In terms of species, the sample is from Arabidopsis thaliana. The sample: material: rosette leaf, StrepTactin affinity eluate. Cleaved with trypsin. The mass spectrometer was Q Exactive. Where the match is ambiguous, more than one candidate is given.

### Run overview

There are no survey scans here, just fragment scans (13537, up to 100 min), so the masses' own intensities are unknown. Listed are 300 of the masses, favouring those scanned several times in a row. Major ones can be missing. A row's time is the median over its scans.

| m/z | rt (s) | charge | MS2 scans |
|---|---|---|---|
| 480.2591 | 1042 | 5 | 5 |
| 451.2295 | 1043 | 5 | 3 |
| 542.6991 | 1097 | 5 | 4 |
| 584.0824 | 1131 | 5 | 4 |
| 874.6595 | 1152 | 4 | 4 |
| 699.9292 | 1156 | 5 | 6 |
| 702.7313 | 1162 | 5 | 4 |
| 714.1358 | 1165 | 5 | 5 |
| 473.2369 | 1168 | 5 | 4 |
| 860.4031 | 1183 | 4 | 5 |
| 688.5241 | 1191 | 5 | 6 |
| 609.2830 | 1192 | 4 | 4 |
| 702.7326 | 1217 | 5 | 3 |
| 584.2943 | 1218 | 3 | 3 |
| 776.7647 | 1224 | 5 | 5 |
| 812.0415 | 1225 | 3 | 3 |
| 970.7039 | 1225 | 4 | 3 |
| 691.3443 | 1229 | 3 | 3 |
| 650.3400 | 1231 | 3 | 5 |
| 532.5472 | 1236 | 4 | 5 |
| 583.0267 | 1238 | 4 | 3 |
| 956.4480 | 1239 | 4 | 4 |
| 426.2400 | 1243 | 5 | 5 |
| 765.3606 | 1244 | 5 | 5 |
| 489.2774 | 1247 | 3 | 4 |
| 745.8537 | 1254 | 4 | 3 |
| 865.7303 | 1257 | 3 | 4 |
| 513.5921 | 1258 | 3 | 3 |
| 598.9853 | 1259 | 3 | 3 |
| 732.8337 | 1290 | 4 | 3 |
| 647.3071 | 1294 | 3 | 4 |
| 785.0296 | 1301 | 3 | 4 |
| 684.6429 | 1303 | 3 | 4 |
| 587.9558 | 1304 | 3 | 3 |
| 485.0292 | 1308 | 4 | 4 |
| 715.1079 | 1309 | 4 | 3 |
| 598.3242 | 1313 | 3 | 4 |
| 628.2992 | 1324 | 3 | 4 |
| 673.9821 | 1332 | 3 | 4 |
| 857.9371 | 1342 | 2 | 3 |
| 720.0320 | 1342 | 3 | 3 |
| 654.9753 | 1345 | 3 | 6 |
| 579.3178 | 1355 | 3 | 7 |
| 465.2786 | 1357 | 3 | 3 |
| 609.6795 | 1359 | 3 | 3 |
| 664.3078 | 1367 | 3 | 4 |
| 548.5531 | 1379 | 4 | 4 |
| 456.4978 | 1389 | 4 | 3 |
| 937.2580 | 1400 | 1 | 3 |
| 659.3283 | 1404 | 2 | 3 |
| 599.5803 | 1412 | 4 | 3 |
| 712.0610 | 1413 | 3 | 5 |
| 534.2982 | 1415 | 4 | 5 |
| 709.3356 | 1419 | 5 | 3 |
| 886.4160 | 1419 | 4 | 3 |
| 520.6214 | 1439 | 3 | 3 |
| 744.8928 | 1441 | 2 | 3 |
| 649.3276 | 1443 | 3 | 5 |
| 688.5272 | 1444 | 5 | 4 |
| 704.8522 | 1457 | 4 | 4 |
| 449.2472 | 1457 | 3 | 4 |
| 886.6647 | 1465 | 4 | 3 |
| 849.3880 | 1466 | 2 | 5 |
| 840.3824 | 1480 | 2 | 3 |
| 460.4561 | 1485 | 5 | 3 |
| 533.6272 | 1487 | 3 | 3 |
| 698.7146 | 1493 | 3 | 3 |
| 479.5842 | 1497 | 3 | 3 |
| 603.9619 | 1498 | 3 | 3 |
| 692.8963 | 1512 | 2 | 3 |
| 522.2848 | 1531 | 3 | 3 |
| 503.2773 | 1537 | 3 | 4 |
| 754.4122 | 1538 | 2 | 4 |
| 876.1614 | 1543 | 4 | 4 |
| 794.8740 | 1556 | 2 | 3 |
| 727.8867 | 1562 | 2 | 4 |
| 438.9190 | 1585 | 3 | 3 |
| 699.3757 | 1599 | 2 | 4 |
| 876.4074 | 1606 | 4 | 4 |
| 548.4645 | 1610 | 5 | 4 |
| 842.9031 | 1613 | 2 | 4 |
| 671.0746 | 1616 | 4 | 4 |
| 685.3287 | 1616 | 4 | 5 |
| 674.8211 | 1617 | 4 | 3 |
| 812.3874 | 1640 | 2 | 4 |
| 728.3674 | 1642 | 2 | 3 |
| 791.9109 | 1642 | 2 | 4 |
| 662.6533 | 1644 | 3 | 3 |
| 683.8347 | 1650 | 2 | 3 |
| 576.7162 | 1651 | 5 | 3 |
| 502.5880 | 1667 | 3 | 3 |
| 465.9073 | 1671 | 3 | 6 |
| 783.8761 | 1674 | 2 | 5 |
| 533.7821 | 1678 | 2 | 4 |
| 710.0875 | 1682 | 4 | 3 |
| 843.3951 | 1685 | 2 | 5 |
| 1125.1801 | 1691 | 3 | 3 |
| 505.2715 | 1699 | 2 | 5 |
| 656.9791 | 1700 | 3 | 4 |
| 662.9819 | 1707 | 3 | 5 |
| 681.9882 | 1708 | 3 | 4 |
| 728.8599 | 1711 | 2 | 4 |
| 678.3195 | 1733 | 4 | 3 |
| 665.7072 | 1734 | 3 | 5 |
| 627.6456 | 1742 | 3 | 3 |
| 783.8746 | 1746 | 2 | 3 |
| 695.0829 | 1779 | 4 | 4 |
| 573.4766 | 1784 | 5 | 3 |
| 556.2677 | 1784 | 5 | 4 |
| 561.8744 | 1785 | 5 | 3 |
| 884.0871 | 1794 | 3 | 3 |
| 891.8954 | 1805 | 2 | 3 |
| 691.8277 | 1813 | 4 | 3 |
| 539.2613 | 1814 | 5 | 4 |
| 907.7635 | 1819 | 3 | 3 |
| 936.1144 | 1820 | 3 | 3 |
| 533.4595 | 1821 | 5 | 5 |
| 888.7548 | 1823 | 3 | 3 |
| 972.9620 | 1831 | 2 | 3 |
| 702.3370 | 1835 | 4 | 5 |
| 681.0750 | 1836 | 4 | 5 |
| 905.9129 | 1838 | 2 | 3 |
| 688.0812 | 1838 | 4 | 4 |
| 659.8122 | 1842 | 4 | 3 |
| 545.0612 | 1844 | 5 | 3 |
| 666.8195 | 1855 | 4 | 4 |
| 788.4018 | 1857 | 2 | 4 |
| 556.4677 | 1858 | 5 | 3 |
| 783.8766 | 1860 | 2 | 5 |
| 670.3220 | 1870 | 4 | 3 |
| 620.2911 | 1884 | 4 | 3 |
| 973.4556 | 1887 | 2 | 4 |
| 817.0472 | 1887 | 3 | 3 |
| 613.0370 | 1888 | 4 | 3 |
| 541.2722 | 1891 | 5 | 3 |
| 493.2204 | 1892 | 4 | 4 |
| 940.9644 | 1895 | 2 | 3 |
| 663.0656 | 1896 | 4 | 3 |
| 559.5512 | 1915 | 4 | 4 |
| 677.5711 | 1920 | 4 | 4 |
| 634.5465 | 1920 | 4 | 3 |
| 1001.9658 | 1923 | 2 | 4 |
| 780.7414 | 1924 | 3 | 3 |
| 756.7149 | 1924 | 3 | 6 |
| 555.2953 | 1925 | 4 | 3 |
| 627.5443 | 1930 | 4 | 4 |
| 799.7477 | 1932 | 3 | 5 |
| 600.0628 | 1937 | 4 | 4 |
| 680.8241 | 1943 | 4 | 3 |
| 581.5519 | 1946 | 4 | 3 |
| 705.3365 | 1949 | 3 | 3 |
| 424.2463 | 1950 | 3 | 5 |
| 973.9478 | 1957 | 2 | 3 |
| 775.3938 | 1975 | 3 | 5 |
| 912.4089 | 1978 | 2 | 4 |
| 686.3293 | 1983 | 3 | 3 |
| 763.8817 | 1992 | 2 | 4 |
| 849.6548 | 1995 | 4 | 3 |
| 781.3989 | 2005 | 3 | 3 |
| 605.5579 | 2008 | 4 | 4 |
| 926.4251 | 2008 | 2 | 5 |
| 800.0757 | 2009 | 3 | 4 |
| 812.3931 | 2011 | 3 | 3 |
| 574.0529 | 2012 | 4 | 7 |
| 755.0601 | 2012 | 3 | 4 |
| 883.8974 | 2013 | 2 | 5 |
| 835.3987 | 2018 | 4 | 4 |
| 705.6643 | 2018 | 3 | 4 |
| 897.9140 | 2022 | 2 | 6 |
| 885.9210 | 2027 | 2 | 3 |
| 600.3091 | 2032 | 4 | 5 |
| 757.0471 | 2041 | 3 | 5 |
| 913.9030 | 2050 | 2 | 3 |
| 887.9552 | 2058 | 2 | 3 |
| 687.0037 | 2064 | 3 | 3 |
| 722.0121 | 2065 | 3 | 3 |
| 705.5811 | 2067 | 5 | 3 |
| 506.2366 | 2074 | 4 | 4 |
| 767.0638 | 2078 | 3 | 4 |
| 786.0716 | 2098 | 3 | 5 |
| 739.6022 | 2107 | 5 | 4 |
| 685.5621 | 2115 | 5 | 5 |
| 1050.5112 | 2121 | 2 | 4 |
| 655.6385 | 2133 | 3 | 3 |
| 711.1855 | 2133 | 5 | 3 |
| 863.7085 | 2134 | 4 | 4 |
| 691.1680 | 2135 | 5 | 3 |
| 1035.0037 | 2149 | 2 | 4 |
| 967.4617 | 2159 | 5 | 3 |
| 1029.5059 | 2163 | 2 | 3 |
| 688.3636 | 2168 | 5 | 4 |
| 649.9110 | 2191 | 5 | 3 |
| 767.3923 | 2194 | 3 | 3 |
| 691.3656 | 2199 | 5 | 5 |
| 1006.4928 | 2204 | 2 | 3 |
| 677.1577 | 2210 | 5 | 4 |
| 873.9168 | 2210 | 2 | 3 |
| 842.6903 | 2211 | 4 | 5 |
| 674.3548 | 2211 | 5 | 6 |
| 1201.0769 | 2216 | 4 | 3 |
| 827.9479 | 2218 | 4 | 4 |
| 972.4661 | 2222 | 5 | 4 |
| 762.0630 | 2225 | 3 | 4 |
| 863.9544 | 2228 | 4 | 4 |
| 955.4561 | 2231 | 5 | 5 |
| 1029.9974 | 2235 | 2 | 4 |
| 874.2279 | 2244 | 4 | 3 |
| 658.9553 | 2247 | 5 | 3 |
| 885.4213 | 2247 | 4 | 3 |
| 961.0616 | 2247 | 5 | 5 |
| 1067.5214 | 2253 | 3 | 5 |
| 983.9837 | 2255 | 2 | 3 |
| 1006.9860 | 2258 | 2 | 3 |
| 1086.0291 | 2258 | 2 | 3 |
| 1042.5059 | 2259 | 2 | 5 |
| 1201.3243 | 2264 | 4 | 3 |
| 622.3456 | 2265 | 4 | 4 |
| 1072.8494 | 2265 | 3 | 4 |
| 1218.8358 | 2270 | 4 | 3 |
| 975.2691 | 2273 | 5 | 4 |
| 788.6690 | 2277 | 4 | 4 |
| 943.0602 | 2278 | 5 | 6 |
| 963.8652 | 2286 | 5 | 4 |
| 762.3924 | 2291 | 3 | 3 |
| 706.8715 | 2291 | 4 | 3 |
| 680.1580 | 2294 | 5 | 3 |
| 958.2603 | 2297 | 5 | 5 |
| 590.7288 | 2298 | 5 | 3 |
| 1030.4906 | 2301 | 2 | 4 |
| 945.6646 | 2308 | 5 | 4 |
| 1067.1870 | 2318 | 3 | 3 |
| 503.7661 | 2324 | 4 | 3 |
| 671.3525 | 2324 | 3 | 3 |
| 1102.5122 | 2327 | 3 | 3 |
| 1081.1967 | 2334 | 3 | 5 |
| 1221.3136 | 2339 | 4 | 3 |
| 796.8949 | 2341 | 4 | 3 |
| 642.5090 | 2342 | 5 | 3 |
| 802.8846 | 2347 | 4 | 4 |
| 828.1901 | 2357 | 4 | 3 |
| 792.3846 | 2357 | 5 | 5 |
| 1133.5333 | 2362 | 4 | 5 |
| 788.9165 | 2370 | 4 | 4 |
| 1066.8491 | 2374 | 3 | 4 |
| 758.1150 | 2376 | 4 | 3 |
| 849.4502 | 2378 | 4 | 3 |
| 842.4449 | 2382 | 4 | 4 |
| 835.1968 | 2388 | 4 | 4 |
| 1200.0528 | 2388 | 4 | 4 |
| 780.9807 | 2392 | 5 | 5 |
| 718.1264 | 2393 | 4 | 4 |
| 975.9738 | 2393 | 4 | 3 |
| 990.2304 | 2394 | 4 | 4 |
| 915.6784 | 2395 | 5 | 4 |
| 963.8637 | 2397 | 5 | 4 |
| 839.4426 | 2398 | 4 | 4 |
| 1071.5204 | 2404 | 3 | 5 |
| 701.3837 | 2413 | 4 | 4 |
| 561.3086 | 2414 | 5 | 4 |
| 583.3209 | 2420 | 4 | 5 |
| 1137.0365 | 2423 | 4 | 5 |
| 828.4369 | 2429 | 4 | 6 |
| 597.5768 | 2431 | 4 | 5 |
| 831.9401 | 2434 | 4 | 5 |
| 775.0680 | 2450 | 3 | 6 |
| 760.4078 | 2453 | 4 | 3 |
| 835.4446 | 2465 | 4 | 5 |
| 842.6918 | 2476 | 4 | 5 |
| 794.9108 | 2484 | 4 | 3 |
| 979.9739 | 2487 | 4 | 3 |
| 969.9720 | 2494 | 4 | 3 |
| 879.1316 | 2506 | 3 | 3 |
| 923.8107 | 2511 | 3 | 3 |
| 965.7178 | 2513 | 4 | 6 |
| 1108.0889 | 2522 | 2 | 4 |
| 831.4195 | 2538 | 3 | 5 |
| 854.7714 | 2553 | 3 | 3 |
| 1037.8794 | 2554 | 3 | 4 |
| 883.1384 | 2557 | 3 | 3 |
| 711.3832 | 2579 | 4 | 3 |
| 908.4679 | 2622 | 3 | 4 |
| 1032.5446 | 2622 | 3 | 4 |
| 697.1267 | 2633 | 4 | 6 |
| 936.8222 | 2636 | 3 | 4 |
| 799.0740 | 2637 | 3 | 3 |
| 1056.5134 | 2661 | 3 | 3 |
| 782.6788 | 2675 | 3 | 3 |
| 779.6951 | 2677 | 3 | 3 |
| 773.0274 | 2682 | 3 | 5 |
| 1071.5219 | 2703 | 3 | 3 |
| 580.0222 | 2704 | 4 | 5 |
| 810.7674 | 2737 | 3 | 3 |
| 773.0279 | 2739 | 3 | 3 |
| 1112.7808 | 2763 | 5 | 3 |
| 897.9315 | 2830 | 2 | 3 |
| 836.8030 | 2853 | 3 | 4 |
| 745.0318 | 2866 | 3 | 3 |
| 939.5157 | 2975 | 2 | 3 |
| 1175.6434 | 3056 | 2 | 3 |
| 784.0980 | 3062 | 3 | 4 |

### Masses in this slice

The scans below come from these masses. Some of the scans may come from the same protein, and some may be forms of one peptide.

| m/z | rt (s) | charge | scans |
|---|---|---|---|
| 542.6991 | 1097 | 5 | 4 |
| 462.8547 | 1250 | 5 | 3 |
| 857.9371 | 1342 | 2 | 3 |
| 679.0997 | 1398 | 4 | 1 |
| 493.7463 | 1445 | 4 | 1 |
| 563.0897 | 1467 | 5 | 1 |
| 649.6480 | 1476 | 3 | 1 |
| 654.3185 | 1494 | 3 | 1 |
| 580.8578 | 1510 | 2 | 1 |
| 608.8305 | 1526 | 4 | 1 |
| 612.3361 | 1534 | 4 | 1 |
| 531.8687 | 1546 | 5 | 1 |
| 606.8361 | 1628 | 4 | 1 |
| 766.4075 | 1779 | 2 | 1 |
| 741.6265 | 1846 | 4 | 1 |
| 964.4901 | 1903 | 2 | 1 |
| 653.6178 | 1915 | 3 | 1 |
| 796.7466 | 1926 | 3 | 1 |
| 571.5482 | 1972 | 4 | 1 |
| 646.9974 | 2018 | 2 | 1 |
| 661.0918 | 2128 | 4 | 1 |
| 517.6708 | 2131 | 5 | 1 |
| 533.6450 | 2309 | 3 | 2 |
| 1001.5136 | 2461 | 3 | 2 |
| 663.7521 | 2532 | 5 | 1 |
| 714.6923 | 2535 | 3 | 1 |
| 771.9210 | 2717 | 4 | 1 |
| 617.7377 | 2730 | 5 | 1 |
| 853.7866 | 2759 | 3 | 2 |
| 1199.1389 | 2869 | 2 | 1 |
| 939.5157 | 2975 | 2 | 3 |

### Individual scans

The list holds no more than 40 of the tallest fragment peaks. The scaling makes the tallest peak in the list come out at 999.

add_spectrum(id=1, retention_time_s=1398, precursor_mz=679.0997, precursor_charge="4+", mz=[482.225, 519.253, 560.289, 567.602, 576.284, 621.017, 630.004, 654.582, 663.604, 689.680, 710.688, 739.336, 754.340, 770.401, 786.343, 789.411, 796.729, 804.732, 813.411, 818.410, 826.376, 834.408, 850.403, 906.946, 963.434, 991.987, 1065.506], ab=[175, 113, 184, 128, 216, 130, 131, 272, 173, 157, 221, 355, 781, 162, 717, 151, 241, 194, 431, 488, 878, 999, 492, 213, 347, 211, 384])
Putative peptide: VLDQKFGIIKGTM(ox)TTTHSYTGDQR (confidence 90%)
Peak annotations: y8^2 482.225 | y5 576.284 | b17^3 630.004 | y19^3 710.688 | y6 739.336 | y14^2 786.343 | y7 826.376 | y22^3 834.408 | y15^2 850.403 | y16^2 906.946 | y8 963.434 | y18^2 991.987 | y19^2 1065.506

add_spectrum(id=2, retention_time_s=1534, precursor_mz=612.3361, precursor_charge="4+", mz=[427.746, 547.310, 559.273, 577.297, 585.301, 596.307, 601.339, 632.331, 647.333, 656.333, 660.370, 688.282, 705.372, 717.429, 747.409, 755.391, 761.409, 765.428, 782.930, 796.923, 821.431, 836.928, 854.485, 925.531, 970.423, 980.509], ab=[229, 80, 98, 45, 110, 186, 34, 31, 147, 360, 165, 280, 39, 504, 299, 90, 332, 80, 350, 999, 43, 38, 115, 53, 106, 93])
Putative peptide: NR(me)LERLPC(cam)GGGSPLAHGLTTAVR (confidence 15%) or NRLER(me)LPC(cam)GGGSPLAHGLTTAVR (confidence 15%) or NRLE(me)RLPC(cam)GGGSPLAHGLTTAVR (confidence 5%)
The fragments leave the site open.
Peak annotations under the best match: y8^2 427.746 | y5 547.310 | b16^3 577.297 | b17^3 596.307 | b12-H2O^2 647.333 | b12^2 656.333 | y14-NH3^2 660.370 | y7 717.429 | b14^2 761.409 | b15^2 796.923 | y8 854.485 | y9 925.531

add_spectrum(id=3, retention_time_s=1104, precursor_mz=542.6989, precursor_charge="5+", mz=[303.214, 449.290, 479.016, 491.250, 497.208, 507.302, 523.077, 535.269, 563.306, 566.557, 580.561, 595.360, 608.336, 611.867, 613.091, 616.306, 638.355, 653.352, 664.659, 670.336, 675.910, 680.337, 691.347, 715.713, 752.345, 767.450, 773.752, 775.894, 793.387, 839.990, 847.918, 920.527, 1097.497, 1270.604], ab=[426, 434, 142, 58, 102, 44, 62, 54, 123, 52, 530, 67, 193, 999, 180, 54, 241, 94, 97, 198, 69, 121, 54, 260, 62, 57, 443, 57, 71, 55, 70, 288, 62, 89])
Putative peptide: VYKGPDHPHEAQKPLDLPIRDKR (confidence 90%)
Peak annotations: y2 303.214 | y7^2 449.290 | y10^2 611.867 | b11^2 616.306 | y16^3 638.355 | y11^2 675.910 | b12^2 680.337 | y6-NH3 767.450 | y20^3 773.752 | y14^2 839.990

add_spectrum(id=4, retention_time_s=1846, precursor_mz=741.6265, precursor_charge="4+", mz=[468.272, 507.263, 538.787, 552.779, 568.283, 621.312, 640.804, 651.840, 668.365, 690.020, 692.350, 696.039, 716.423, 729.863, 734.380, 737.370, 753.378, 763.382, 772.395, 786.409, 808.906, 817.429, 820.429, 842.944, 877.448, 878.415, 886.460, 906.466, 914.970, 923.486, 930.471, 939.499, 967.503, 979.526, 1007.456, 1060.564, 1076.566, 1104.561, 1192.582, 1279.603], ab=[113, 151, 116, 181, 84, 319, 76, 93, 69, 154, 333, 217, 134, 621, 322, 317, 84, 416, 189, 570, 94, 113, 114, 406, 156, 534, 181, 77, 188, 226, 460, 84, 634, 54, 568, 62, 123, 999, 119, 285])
Putative peptide: TGTYRQLFHPEQLISGKEDAANNFAR (confidence 99%)
Peak annotations: y4 507.263 | b9^2 552.779 | y10^2 568.283 | y5 621.312 | int. PEQLIS 668.365 | y6 692.350 | b18^3 696.039 | b12^2 729.863 | b19^3 734.380 | parent-NH3^4 737.370 | y14^2 753.378 | y7 763.382 | b13^2 786.409 | y15-NH3^2 808.906 | y15^2 817.429 | b7 820.429 | b14^2 842.944 | b15-H2O^2 877.448 | y8 878.415 | b15^2 886.460 | b16-NH3^2 906.466 | b16^2 914.970 | y17^2 930.471 | b8 967.503 | y9 1007.456 | a9 1076.566 | b9 1104.561 | y11 1192.582 | y12 1279.603

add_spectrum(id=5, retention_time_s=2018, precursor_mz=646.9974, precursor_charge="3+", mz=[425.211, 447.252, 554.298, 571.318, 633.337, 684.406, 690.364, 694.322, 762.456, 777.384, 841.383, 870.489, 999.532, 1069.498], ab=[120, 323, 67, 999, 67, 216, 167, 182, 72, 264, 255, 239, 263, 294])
Putative peptide: NKNSSYFVEWIPNNVK (confidence 90%)
Peak annotations: y5-NH3 554.298 | y5 571.318 | y6 684.406 | b6 694.322 | b7 841.383 | y7 870.489 | y8 999.532 | b9 1069.498

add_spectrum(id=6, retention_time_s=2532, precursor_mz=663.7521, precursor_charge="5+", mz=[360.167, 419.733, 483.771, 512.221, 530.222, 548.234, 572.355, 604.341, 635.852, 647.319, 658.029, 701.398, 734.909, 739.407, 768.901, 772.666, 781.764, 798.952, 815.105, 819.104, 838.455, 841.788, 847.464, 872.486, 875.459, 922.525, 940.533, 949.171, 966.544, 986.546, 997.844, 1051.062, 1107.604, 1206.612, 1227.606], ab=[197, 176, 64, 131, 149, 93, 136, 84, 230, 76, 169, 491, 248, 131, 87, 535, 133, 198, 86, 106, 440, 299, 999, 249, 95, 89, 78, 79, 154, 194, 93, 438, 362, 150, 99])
Putative peptide: NLPFDSTPTQLEEVFKNFGAIKHEGIQVR (confidence 90%)
Peak annotations: y7^2 419.733 | y8^2 483.771 | int. PFDST 548.234 | y5 572.355 | y11^2 604.341 | y17^3 658.029 | y6 701.398 | y13^2 734.909 | y14^2 798.952 | y21^3 815.105 | y7 838.455 | y22^3 847.464 | y15^2 872.486 | y8 966.544 | y17^2 986.546 | y18^2 1051.062 | y19^2 1107.604

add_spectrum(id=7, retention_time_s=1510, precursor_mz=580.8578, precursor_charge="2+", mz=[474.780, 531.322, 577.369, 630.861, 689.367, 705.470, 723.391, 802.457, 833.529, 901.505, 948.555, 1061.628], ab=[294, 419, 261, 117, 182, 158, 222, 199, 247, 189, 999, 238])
Putative peptide: VLDQKFGIIK (confidence 99%)
Peak annotations: y8^2 474.780 | y9^2 531.322 | y5 577.369 | y6 705.470 | y7 833.529 | b8 901.505 | y8 948.555 | y9 1061.628

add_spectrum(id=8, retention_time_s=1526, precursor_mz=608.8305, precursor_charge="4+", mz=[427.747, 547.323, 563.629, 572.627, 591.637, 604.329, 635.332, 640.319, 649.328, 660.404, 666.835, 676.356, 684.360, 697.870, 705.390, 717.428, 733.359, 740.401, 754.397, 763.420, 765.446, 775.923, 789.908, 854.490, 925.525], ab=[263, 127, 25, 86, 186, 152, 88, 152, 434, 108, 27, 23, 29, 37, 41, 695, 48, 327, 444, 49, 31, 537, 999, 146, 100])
Putative peptide: NRLERLPC(cam)GGGSPLAHGLTTAVR (confidence 90%)
Peak annotations: y8^2 427.747 | y5 547.323 | b16^3 572.627 | b17^3 591.637 | parent-H2O^4 604.329 | b12-H2O^2 640.319 | b12^2 649.328 | y6 660.404 | y7 717.428 | b14^2 754.397 | b6-NH3 765.446 | b15^2 789.908 | y8 854.490 | y9 925.525

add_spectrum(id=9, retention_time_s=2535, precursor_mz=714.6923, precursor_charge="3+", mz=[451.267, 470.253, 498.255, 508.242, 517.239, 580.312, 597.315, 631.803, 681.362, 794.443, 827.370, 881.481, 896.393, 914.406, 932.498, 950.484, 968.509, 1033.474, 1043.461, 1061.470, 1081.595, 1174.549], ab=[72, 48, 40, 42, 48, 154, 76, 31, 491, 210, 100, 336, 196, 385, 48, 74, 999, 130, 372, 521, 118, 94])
Putative peptide: FVNHVDDSFISSLTELYR (confidence 99%)
Peak annotations: y3 451.267 | a4 470.253 | b4 498.255 | y4 580.312 | b5 597.315 | y5 681.362 | y6 794.443 | b7 827.370 | y7 881.481 | b8-H2O 896.393 | b8 914.406 | y8-H2O 950.484 | y8 968.509 | a9 1033.474 | b9-H2O 1043.461 | b9 1061.470 | y9 1081.595 | b10 1174.549

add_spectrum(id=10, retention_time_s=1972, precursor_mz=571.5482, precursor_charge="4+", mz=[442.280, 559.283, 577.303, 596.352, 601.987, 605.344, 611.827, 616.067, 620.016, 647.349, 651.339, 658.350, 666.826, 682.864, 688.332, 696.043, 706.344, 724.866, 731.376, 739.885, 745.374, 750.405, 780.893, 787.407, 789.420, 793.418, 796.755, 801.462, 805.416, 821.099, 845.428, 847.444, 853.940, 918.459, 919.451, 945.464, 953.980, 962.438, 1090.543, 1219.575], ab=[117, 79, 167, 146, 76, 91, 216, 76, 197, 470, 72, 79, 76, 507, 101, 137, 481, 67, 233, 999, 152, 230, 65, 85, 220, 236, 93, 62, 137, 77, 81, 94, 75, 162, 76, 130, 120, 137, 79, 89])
Putative peptide: KTFAEEVNAAFRDSAEKELK (confidence 90%)
Peak annotations: b5-H2O 559.283 | b5 577.303 | y10^2 611.827 | y11^2 647.349 | b12^2 682.864 | b6-H2O 688.332 | b6 706.344 | y13-NH3^2 731.376 | y13^2 739.885 | y14-NH3^2 780.893 | b7-H2O 787.407 | y14^2 789.420 | b7 805.416 | y15-NH3^2 845.428 | y15^2 853.940 | y16^2 918.459 | b8 919.451 | y17-NH3^2 945.464 | y17^2 953.980

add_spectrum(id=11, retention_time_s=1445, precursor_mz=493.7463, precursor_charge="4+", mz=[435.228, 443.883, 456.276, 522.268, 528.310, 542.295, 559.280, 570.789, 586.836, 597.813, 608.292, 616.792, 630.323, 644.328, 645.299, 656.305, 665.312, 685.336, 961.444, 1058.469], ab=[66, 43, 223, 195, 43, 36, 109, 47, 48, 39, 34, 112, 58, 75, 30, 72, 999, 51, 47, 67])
Putative peptide: TKLNADPDREFYSYPR (confidence 99%)
Peak annotations: y3 435.228 | y10^3 443.883 | y4 522.268 | b5 528.310 | y8^2 559.280 | b10^2 570.789 | y9^2 616.792 | b11^2 644.328 | int. PDREF 645.299 | y10-H2O^2 656.305 | y10^2 665.312 | y5 685.336 | y7 961.444

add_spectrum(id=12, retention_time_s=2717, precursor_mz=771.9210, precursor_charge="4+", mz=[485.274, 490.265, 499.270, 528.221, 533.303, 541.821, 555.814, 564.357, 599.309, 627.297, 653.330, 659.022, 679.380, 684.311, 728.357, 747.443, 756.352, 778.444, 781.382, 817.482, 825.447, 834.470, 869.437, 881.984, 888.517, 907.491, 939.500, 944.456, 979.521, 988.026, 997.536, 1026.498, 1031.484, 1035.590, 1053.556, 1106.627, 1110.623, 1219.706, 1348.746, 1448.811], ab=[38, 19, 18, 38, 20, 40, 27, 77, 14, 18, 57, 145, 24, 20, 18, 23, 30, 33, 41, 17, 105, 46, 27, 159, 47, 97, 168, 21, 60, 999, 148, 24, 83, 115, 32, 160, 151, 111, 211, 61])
Putative peptide: KKFETLSYLPDLSDVELAKEVDYLLR (confidence 99%)
Peak annotations: b8-H2O^2 490.265 | b8^2 499.270 | b4 533.303 | b9^2 555.814 | y4 564.357 | int. PDLSDV 627.297 | b11-NH3^2 653.330 | y17^3 659.022 | y5 679.380 | b6 747.443 | y6 778.444 | y14^2 825.447 | b7 834.470 | y15^2 881.984 | y7 907.491 | y16^2 939.500 | b8-H2O 979.521 | y17^2 988.026 | b8 997.536 | y8 1035.590 | y9 1106.627 | b9 1110.623 | y10 1219.706 | y11 1348.746

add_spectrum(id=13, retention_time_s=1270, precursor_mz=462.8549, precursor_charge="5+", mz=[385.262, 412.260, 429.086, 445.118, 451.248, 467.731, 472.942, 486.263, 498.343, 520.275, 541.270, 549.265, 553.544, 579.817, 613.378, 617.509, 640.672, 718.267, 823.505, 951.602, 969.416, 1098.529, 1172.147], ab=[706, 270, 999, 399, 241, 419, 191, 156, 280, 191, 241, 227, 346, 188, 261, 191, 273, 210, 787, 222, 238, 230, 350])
Putative peptide: VYKGPDHPHEAQKPLDLPIR (confidence 90%)
Peak annotations: y3 385.262 | y7^2 412.260 | y12^3 472.942 | y4 498.343 | y5 613.378 | y17^3 640.672 | y7 823.505 | y8 951.602

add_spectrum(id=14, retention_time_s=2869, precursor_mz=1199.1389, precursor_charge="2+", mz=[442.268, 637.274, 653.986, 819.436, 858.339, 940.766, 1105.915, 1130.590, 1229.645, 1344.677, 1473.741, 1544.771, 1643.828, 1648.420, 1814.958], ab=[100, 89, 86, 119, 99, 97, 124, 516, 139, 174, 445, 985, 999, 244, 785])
Putative peptide: LLDELGIVAEDVPVDEFTPLGR (confidence 90%)
Peak annotations: y7 819.436 | y10 1130.590 | y11 1229.645 | y12 1344.677 | y13 1473.741 | y14 1544.771 | y15 1643.828

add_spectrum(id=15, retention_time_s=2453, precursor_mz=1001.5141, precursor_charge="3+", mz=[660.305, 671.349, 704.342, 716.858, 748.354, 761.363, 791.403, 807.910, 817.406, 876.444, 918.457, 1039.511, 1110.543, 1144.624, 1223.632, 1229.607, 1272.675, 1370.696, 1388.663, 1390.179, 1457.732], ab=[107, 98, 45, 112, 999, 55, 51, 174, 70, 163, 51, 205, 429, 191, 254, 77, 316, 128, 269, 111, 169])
Putative peptide: IIGFDNTRQVQC(cam)ISFIAYKPPSFTEA (confidence 90%)
Peak annotations: b12^2 716.858 | y7 748.354 | b14-H2O^2 807.910 | y8 876.444 | y9 1039.511 | y10 1110.543 | b10 1144.624 | y11 1223.632 | b11 1272.675 | y12 1370.696 | y24^2 1388.663 | y13 1457.732

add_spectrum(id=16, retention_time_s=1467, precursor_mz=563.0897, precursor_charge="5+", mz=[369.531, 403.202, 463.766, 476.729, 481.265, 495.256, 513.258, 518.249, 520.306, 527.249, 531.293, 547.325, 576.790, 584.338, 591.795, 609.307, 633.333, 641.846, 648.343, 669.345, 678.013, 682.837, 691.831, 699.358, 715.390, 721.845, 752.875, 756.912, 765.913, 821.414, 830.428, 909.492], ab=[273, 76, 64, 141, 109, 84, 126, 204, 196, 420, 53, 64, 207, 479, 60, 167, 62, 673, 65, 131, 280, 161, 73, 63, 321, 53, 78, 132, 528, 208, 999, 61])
Putative peptide: RHSGRPGGM(ox)TVETFDQLQQRIPER (confidence 85%)
Peak annotations: y7^2 463.766 | b9^2 476.729 | b10-H2O^2 518.249 | y8^2 520.306 | b10^2 527.249 | b11^2 576.790 | y9^2 584.338 | y10-NH3^2 633.333 | y10^2 641.846 | b13-H2O^2 682.837 | b13^2 691.831 | y11^2 715.390 | y12-H2O^2 756.912 | y12^2 765.913 | y13-H2O^2 821.414 | y13^2 830.428 | y7-NH3 909.492

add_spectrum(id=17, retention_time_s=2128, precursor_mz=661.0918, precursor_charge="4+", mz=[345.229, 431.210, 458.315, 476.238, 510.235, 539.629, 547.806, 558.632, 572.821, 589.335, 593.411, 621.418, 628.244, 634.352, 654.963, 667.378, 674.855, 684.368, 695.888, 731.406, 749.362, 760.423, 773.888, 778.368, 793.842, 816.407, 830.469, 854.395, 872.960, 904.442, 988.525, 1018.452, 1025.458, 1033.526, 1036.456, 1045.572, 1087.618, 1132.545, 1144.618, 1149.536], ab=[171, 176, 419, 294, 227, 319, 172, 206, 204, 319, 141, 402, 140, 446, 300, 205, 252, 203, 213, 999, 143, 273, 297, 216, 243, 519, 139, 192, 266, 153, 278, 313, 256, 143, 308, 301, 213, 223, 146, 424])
Putative peptide: ASDHVNTDKPWFVVDATDK(cam)ILGR (confidence 25%) or ASDHVNTDKPWFVVDATD(cam)KILGR (confidence 5%) or ASDHVNTDKPWFVVD(cam)ATDKILGR (confidence 5%)
The fragments leave the site open.
Peak annotations under the best match: y3 345.229 | y4 458.315 | b5 510.235 | y14^3 558.632 | y10^2 572.821 | y12^2 695.888 | b13^2 749.362 | y9 1045.572 | y10 1144.618

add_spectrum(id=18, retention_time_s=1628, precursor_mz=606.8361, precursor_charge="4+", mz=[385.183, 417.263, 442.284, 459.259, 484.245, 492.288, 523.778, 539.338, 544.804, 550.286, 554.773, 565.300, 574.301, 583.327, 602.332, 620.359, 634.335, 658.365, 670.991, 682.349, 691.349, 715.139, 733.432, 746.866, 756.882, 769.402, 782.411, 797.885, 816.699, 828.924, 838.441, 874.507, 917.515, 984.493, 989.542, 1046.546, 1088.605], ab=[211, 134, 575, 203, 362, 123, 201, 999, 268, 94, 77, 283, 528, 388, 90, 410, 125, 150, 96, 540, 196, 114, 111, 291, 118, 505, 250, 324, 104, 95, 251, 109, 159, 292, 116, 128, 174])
Putative peptide: HILQQLQTM(ox)NIVDLDTKGGRK (confidence 90%)
Peak annotations: y4 417.263 | b4 492.288 | y10^2 544.804 | y16^3 602.332 | b5 620.359 | y12^2 658.365 | b6 733.432 | y14^2 782.411 | y8 874.507 | y9 989.542 | y10 1088.605

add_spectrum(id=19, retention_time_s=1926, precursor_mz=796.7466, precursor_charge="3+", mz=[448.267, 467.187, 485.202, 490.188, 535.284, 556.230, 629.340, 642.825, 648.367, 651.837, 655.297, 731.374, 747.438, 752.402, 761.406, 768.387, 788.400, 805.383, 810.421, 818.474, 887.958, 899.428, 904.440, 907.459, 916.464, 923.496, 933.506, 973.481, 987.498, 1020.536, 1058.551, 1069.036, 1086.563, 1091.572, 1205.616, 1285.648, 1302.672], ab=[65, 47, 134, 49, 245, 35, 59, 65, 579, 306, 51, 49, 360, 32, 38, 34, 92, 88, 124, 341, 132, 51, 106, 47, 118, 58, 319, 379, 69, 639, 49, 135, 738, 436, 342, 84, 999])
Putative peptide: VAQGKYYYLPNASDAVISATTR (confidence 99%)
Peak annotations: int. PNASD 485.202 | y5 535.284 | b6-H2O 629.340 | y13-H2O^2 642.825 | y6 648.367 | y13^2 651.837 | y7 747.438 | b7 810.421 | y8 818.474 | y9 933.506 | b8 973.481 | y10 1020.536 | b9 1086.563 | y11 1091.572 | y12 1205.616 | y13-NH3 1285.648 | y13 1302.672

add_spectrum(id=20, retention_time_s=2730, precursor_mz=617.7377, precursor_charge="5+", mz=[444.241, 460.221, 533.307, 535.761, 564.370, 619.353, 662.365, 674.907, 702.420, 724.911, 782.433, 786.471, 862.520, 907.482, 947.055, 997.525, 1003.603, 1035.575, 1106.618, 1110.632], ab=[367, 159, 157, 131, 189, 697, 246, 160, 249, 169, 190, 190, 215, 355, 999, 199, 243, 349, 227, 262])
The same neutral mass as scan 12, at another charge and at about the same time. Recurring here: that scan's b4, b8, b9, y7, y8 and y9.
Putative peptide: KKFETLSYLPDLSDVELAKEVDYLLR (confidence 60%)
Peak annotations: b4 533.307 | y7 907.482 | b8 997.525 | y8 1035.575 | y9 1106.618 | b9 1110.632

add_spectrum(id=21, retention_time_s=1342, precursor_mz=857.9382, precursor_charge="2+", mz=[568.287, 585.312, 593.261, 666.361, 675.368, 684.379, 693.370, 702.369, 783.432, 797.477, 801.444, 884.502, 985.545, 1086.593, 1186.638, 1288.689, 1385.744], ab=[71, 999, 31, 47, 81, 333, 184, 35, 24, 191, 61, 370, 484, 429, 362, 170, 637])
Putative peptide: EAEPTTTTSLVPANQR (confidence 99%)
Peak annotations: y5-NH3 568.287 | y5 585.312 | y6 684.379 | y13^2 693.370 | y8 884.502 | y9 985.545 | y10 1086.593 | y12 1288.689 | y13 1385.744

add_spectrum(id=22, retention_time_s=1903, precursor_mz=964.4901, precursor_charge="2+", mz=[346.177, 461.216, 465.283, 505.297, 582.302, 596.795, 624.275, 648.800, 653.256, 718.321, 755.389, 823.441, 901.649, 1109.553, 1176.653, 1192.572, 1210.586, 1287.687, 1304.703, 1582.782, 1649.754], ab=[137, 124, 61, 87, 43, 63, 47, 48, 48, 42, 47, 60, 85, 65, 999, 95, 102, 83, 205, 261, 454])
Putative peptide: M(ox)VVDYQPSSSSLITIGSK (confidence 60%)
Peak annotations: b3 346.177 | y5 505.297 | b5 624.275 | y12 1176.653 | y13-NH3 1287.687 | y13 1304.703 | y15 1582.782

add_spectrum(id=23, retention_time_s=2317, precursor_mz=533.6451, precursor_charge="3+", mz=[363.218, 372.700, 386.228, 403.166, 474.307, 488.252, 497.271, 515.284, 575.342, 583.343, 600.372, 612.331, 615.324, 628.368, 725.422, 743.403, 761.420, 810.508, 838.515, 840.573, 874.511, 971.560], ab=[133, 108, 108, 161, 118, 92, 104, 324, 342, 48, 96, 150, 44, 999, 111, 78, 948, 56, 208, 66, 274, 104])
Putative peptide: SGKIELPLWTDIVK (confidence 90%)
Peak annotations: b7^2 363.218 | y6-NH3^2 372.700 | b5-H2O 497.271 | b5 515.284 | y5 575.342 | a6 600.372 | b6 628.368 | b7 725.422 | y6 761.420 | a8 810.508 | b8 838.515 | y7 874.511 | y8 971.560

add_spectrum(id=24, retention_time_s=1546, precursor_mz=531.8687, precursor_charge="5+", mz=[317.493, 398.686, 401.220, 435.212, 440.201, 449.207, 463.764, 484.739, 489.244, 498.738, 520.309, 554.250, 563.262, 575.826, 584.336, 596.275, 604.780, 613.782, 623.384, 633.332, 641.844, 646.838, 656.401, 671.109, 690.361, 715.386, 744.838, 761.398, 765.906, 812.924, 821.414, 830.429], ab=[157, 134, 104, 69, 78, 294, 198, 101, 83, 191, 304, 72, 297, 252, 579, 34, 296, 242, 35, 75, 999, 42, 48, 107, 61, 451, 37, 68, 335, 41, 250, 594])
Compared with scan 16, the neutral mass is about 156.11 Da lighter. Recurring here: scan 16's y7^2, y8^2, y9^2, y10^2, y11^2, y12^2 and y13^2. Shifted by that mass, divided by the ion's charge: scan 16's b9^2 to 398.686 (b8^2 here), b10^2 to 449.207 (b9^2 here), b11^2 to 498.738 (b10^2 here), b13^2 to 613.782 (b12^2 here).
Putative peptide: HSGRPGGM(ox)TVETFDQLQQRIPER (confidence 90%)
Peak annotations: b8^2 398.686 | y3 401.220 | b9-H2O^2 440.201 | b9^2 449.207 | y7^2 463.764 | b10^2 498.738 | y8^2 520.309 | b11-H2O^2 554.250 | b11^2 563.262 | y9-NH3^2 575.826 | y9^2 584.336 | b12-H2O^2 604.780 | b12^2 613.782 | y10-NH3^2 633.332 | y10^2 641.844 | y11^2 715.386 | b14^2 744.838 | y12^2 765.906 | y13-H2O^2 821.414 | y13^2 830.429

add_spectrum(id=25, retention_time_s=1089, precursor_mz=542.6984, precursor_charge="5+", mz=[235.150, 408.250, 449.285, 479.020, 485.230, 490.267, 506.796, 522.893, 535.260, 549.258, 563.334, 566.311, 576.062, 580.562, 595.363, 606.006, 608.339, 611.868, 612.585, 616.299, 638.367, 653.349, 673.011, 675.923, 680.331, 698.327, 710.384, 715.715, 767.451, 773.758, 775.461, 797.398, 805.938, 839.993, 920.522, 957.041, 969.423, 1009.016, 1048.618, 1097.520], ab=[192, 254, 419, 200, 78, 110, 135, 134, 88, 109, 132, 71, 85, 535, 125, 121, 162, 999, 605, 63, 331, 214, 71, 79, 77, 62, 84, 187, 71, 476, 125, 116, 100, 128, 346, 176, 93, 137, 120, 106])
The same precursor as scan 3 and at about the same time. Recurring here: scan 3's b11^2, b12^2, y7^2, y10^2, y11^2, y14^2, y16^3 and y20^3.
Putative peptide: VYKGPDHPHEAQKPLDLPIRDKR (confidence 99%)
Peak annotations: y10^3 408.250 | y7^2 449.285 | y8^2 506.796 | y9^2 563.334 | y15^3 606.006 | y10^2 611.868 | b11^2 616.299 | y16^3 638.367 | y11^2 675.923 | b12^2 680.331 | y6-NH3 767.451 | y20^3 773.758 | y13^2 775.461 | b7 797.398 | y14^2 839.993 | y16^2 957.041

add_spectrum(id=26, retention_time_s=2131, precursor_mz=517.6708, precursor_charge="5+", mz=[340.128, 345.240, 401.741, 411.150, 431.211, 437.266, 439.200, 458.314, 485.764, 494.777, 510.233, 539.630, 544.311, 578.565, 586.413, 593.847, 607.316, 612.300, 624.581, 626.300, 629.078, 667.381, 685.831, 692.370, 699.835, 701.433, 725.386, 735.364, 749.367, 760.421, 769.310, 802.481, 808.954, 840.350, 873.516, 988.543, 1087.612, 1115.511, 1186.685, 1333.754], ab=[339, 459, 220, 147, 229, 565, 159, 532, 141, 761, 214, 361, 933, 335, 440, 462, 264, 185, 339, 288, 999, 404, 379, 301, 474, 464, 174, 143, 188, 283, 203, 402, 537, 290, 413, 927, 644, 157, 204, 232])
Putative peptide: ASDHVNTDKPWFVVDATDKILGR (confidence 99%)
Peak annotations: int. SDH 340.128 | y7^2 401.741 | int. PWF 431.211 | y8^2 437.266 | y4 458.314 | y9-H2O^2 485.764 | y9^2 494.777 | b5 510.233 | y14^3 539.630 | y10^2 544.311 | y5 586.413 | y11^2 593.847 | b11^2 626.300 | y12^2 667.381 | y18^3 692.370 | b12^2 699.835 | y6 701.433 | y19^3 725.386 | b13^2 749.367 | y13^2 760.421 | y7 802.481 | y14^2 808.954 | b8 840.350 | y8 873.516 | y9 988.543 | y10 1087.612 | y11 1186.685 | y12 1333.754

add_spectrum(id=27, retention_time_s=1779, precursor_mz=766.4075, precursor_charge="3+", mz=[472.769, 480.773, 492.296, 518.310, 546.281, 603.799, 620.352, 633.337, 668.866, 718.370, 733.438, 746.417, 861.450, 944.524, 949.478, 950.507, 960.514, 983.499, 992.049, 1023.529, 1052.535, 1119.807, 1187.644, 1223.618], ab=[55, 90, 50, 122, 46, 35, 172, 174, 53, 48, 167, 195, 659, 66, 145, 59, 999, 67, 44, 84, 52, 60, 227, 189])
Putative peptide: HILQQLQTM(ox)NIVDLDTKGGR as its M+1 isotope (confidence 85%)
Peak annotations: b8-H2O^2 472.769 | b4 492.296 | y5 518.310 | b9-H2O^2 546.281 | b10-NH3^2 603.799 | b5 620.352 | y6 633.337 | b11^2 668.866 | y13^2 718.370 | b6 733.438 | y7 746.417 | y8 861.450 | b8-H2O 944.524 | y9 960.514 | y18^2 1023.529 | b19-H2O^2 1052.535 | y11 1187.644 | b10 1223.618

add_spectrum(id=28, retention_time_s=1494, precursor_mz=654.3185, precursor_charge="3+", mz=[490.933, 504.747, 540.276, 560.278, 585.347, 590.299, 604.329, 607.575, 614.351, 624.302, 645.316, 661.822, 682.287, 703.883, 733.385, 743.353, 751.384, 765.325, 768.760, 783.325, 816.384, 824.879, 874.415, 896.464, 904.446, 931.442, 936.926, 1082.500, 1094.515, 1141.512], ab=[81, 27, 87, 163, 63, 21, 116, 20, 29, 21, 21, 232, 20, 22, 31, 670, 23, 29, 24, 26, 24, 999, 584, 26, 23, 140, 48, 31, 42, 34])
Putative peptide: VNVYYNEASC(cam)GR(me)YVPR (confidence 35%)
Peak annotations: y8^2 504.747 | y9^2 540.276 | y11^2 661.822 | y12^2 743.353 | y13^2 824.879 | y14^2 874.415 | y7-NH3 904.446 | y15^2 931.442

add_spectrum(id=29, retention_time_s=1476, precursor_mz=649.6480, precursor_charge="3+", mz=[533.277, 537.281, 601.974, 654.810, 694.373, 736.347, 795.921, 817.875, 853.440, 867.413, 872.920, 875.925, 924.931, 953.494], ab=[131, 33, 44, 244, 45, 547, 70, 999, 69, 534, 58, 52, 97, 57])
Putative peptide: VNVYYNEASC(cam)GRYVPR (confidence 90%)
Peak annotations: y9^2 533.277 | y11^2 654.810 | y12^2 736.347 | y13^2 817.875 | y14^2 867.413

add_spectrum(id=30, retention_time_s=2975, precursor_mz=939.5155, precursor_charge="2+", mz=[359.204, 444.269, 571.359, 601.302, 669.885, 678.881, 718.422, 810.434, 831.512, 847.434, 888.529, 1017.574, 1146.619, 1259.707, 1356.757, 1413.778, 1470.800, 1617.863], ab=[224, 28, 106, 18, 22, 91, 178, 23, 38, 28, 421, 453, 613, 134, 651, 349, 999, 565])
Putative peptide: LFFGGPLEEGLFLVSPR (confidence 99%)
Peak annotations: y3 359.204 | y5 571.359 | y12-H2O^2 669.885 | y12^2 678.881 | y6 718.422 | y7 831.512 | y8 888.529 | y9 1017.574 | y10 1146.619 | y11 1259.707 | y12 1356.757 | y13 1413.778 | y14 1470.800 | y15 1617.863

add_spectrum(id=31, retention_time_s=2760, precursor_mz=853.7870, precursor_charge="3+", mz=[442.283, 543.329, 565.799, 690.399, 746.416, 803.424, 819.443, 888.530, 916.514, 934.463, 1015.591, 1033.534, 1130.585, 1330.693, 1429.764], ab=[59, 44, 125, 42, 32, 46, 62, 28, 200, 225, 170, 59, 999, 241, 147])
Putative peptide: KLFDELGIVAEDVPVDEFTPLGR (confidence 99%)
Peak annotations: y4 442.283 | y5 543.329 | y10^2 565.799 | y6 690.399 | b6 746.416 | b7 803.424 | y7 819.443 | b8 916.514 | y8 934.463 | b9 1015.591 | y9 1033.534 | y10 1130.585 | b12 1330.693 | b13 1429.764

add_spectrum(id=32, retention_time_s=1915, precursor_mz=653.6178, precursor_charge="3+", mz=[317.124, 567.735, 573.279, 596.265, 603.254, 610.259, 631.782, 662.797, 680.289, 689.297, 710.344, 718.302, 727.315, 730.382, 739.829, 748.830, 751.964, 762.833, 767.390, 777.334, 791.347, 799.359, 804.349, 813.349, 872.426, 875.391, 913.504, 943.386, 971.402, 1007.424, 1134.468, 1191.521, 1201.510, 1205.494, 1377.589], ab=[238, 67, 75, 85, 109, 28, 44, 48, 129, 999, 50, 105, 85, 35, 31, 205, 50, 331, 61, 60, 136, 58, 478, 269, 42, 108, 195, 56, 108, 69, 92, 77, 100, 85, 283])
Putative peptide: TAAYGHFGRDDADFTWE (confidence 80%)
Peak annotations: b11^2 596.265 | b12^2 631.782 | b13-H2O^2 680.289 | b13^2 689.297 | b14^2 762.833 | b15-H2O^2 804.349 | b15^2 813.349 | b11 1191.521 | b13 1377.589

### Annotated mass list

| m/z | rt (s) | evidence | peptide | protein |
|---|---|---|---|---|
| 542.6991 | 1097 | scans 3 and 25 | VYKGPDHPHEAQKPLDLPIRDKR | RPL13 |
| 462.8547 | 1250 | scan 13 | VYKGPDHPHEAQKPLDLPIR | RPL13 |
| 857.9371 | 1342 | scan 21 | EAEPTTTTSLVPANQR | RPL13 |
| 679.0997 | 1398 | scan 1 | VLDQKFGIIKGTM(ox)TTTHSYTGDQR | GAPA1 (or a close relative) |
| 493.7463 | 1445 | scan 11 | TKLNADPDREFYSYPR | At3g01660 (Q9SS89) |
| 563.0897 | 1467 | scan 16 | RHSGRPGGM(ox)TVETFDQLQQRIPER | RPL13 |
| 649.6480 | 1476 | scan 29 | VNVYYNEASC(cam)GRYVPR | TUBB7 (or a close relative) |
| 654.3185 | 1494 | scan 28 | VNVYYNEASC(cam)GR(me)YVPR (only a guess) | TUBB7 (or a close relative), if the peptide is right |
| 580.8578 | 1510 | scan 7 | VLDQKFGIIK | GAPA1 (or a close relative) |
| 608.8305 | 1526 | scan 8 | NRLERLPC(cam)GGGSPLAHGLTTAVR | CHLD |
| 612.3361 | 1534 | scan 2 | NR(me)LERLPC(cam)GGGSPLAHGLTTAVR (only a guess) | CHLD, if the peptide is right |
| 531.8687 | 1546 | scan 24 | HSGRPGGM(ox)TVETFDQLQQRIPER | RPL13 |
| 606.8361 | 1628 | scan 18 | HILQQLQTM(ox)NIVDLDTKGGRK | RPS19C |
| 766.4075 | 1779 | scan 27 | HILQQLQTM(ox)NIVDLDTKGGR as its M+1 isotope | RPS19C |
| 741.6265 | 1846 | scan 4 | TGTYRQLFHPEQLISGKEDAANNFAR | TUBA2 (or a close relative) |
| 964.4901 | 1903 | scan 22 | M(ox)VVDYQPSSSSLITIGSK (uncertain) | hypothetical protein (A0A384KBC8), if the peptide is right |
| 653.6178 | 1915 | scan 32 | TAAYGHFGRDDADFTWE (uncertain) | METK4, if the peptide is right |
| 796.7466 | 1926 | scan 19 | VAQGKYYYLPNASDAVISATTR | CHLD |
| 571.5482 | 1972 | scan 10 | KTFAEEVNAAFRDSAEKELK | GAPA1 |
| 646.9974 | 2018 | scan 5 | NKNSSYFVEWIPNNVK | TUBB7 (or a close relative) |
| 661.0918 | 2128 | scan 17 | ASDHVNTDKPWFVVDATDK(cam)ILGR (only a guess) | RPL13, if the peptide is right |
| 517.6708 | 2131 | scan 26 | ASDHVNTDKPWFVVDATDKILGR | RPL13 |
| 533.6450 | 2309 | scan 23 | SGKIELPLWTDIVK | RPS19C (or a close relative) |
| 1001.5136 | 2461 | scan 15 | IIGFDNTRQVQC(cam)ISFIAYKPPSFTEA | RBCS-2B (or a close relative) |
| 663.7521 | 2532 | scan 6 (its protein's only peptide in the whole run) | NLPFDSTPTQLEEVFKNFGAIKHEGIQVR | NTF2 (rests on one peptide) |
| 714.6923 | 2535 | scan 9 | FVNHVDDSFISSLTELYR | At3g01660 (Q9SS89) |
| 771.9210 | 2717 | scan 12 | KKFETLSYLPDLSDVELAKEVDYLLR | RBCS-2B (or a close relative) |
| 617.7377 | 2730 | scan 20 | KKFETLSYLPDLSDVELAKEVDYLLR (uncertain) | RBCS-2B (or a close relative), if the peptide is right |
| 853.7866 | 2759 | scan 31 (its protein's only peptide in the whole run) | KLFDELGIVAEDVPVDEFTPLGR | IPP1 (rests on one peptide) |
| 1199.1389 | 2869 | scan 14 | LLDELGIVAEDVPVDEFTPLGR | IPP2 |
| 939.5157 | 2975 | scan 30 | LFFGGPLEEGLFLVSPR | hypothetical protein (A0A384KBC8) |

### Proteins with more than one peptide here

- Scans 1, 7 and 10: 3 peptides of Glyceraldehyde-3-phosphate dehydrogenase GAPA1, chloroplastic (GAPA1, P25856). These scans cover residues 224-247 and 312-331 of its 396 residues. 2 of the peptides could also come from a close relative.
- Scans 3, 13, 16, 21, 24, 25 and 26: 6 peptides of Large ribosomal subunit protein uL13c (RPL13, Q9SYL9). These scans cover residues 58-73, 95-117, 166-189 and 214-236 of its 241 residues. Scan 17 may belong here too.
- Scans 5 and 29: 2 peptides of Tubulin beta-7 chain (TUBB7, P29515). These scans cover residues 47-62 and 335-350 of its 449 residues. Each could also come from a close relative. Scan 28 may belong here too.
- Scans 8 and 19: 2 peptides of Magnesium-chelatase subunit ChlD, chloroplastic (CHLD, Q9SJE1). These scans cover residues 620-642 and 730-751 of its 760 residues. Scan 2 may belong here too.
- Scans 9 and 11: 2 peptides of At3g01660 (At3g01660, Q9SS89). These scans cover residues 56-89 of its 273 residues.
- Scans 12 and 15: 2 peptides of Ribulose bisphosphate carboxylase small subunit 2B, chloroplastic (RBCS-2B, P10797). These scans cover residues 65-90 and 156-181 of its 181 residues. Each could also come from a close relative. Scan 20 may belong here too.
- Scans 18, 23 and 27: 3 peptides of Small ribosomal subunit protein eS19x (RPS19C, Q9FNP8). These scans cover residues 26-39 and 103-123 of its 143 residues. 1 of the peptides could also come from a close relative.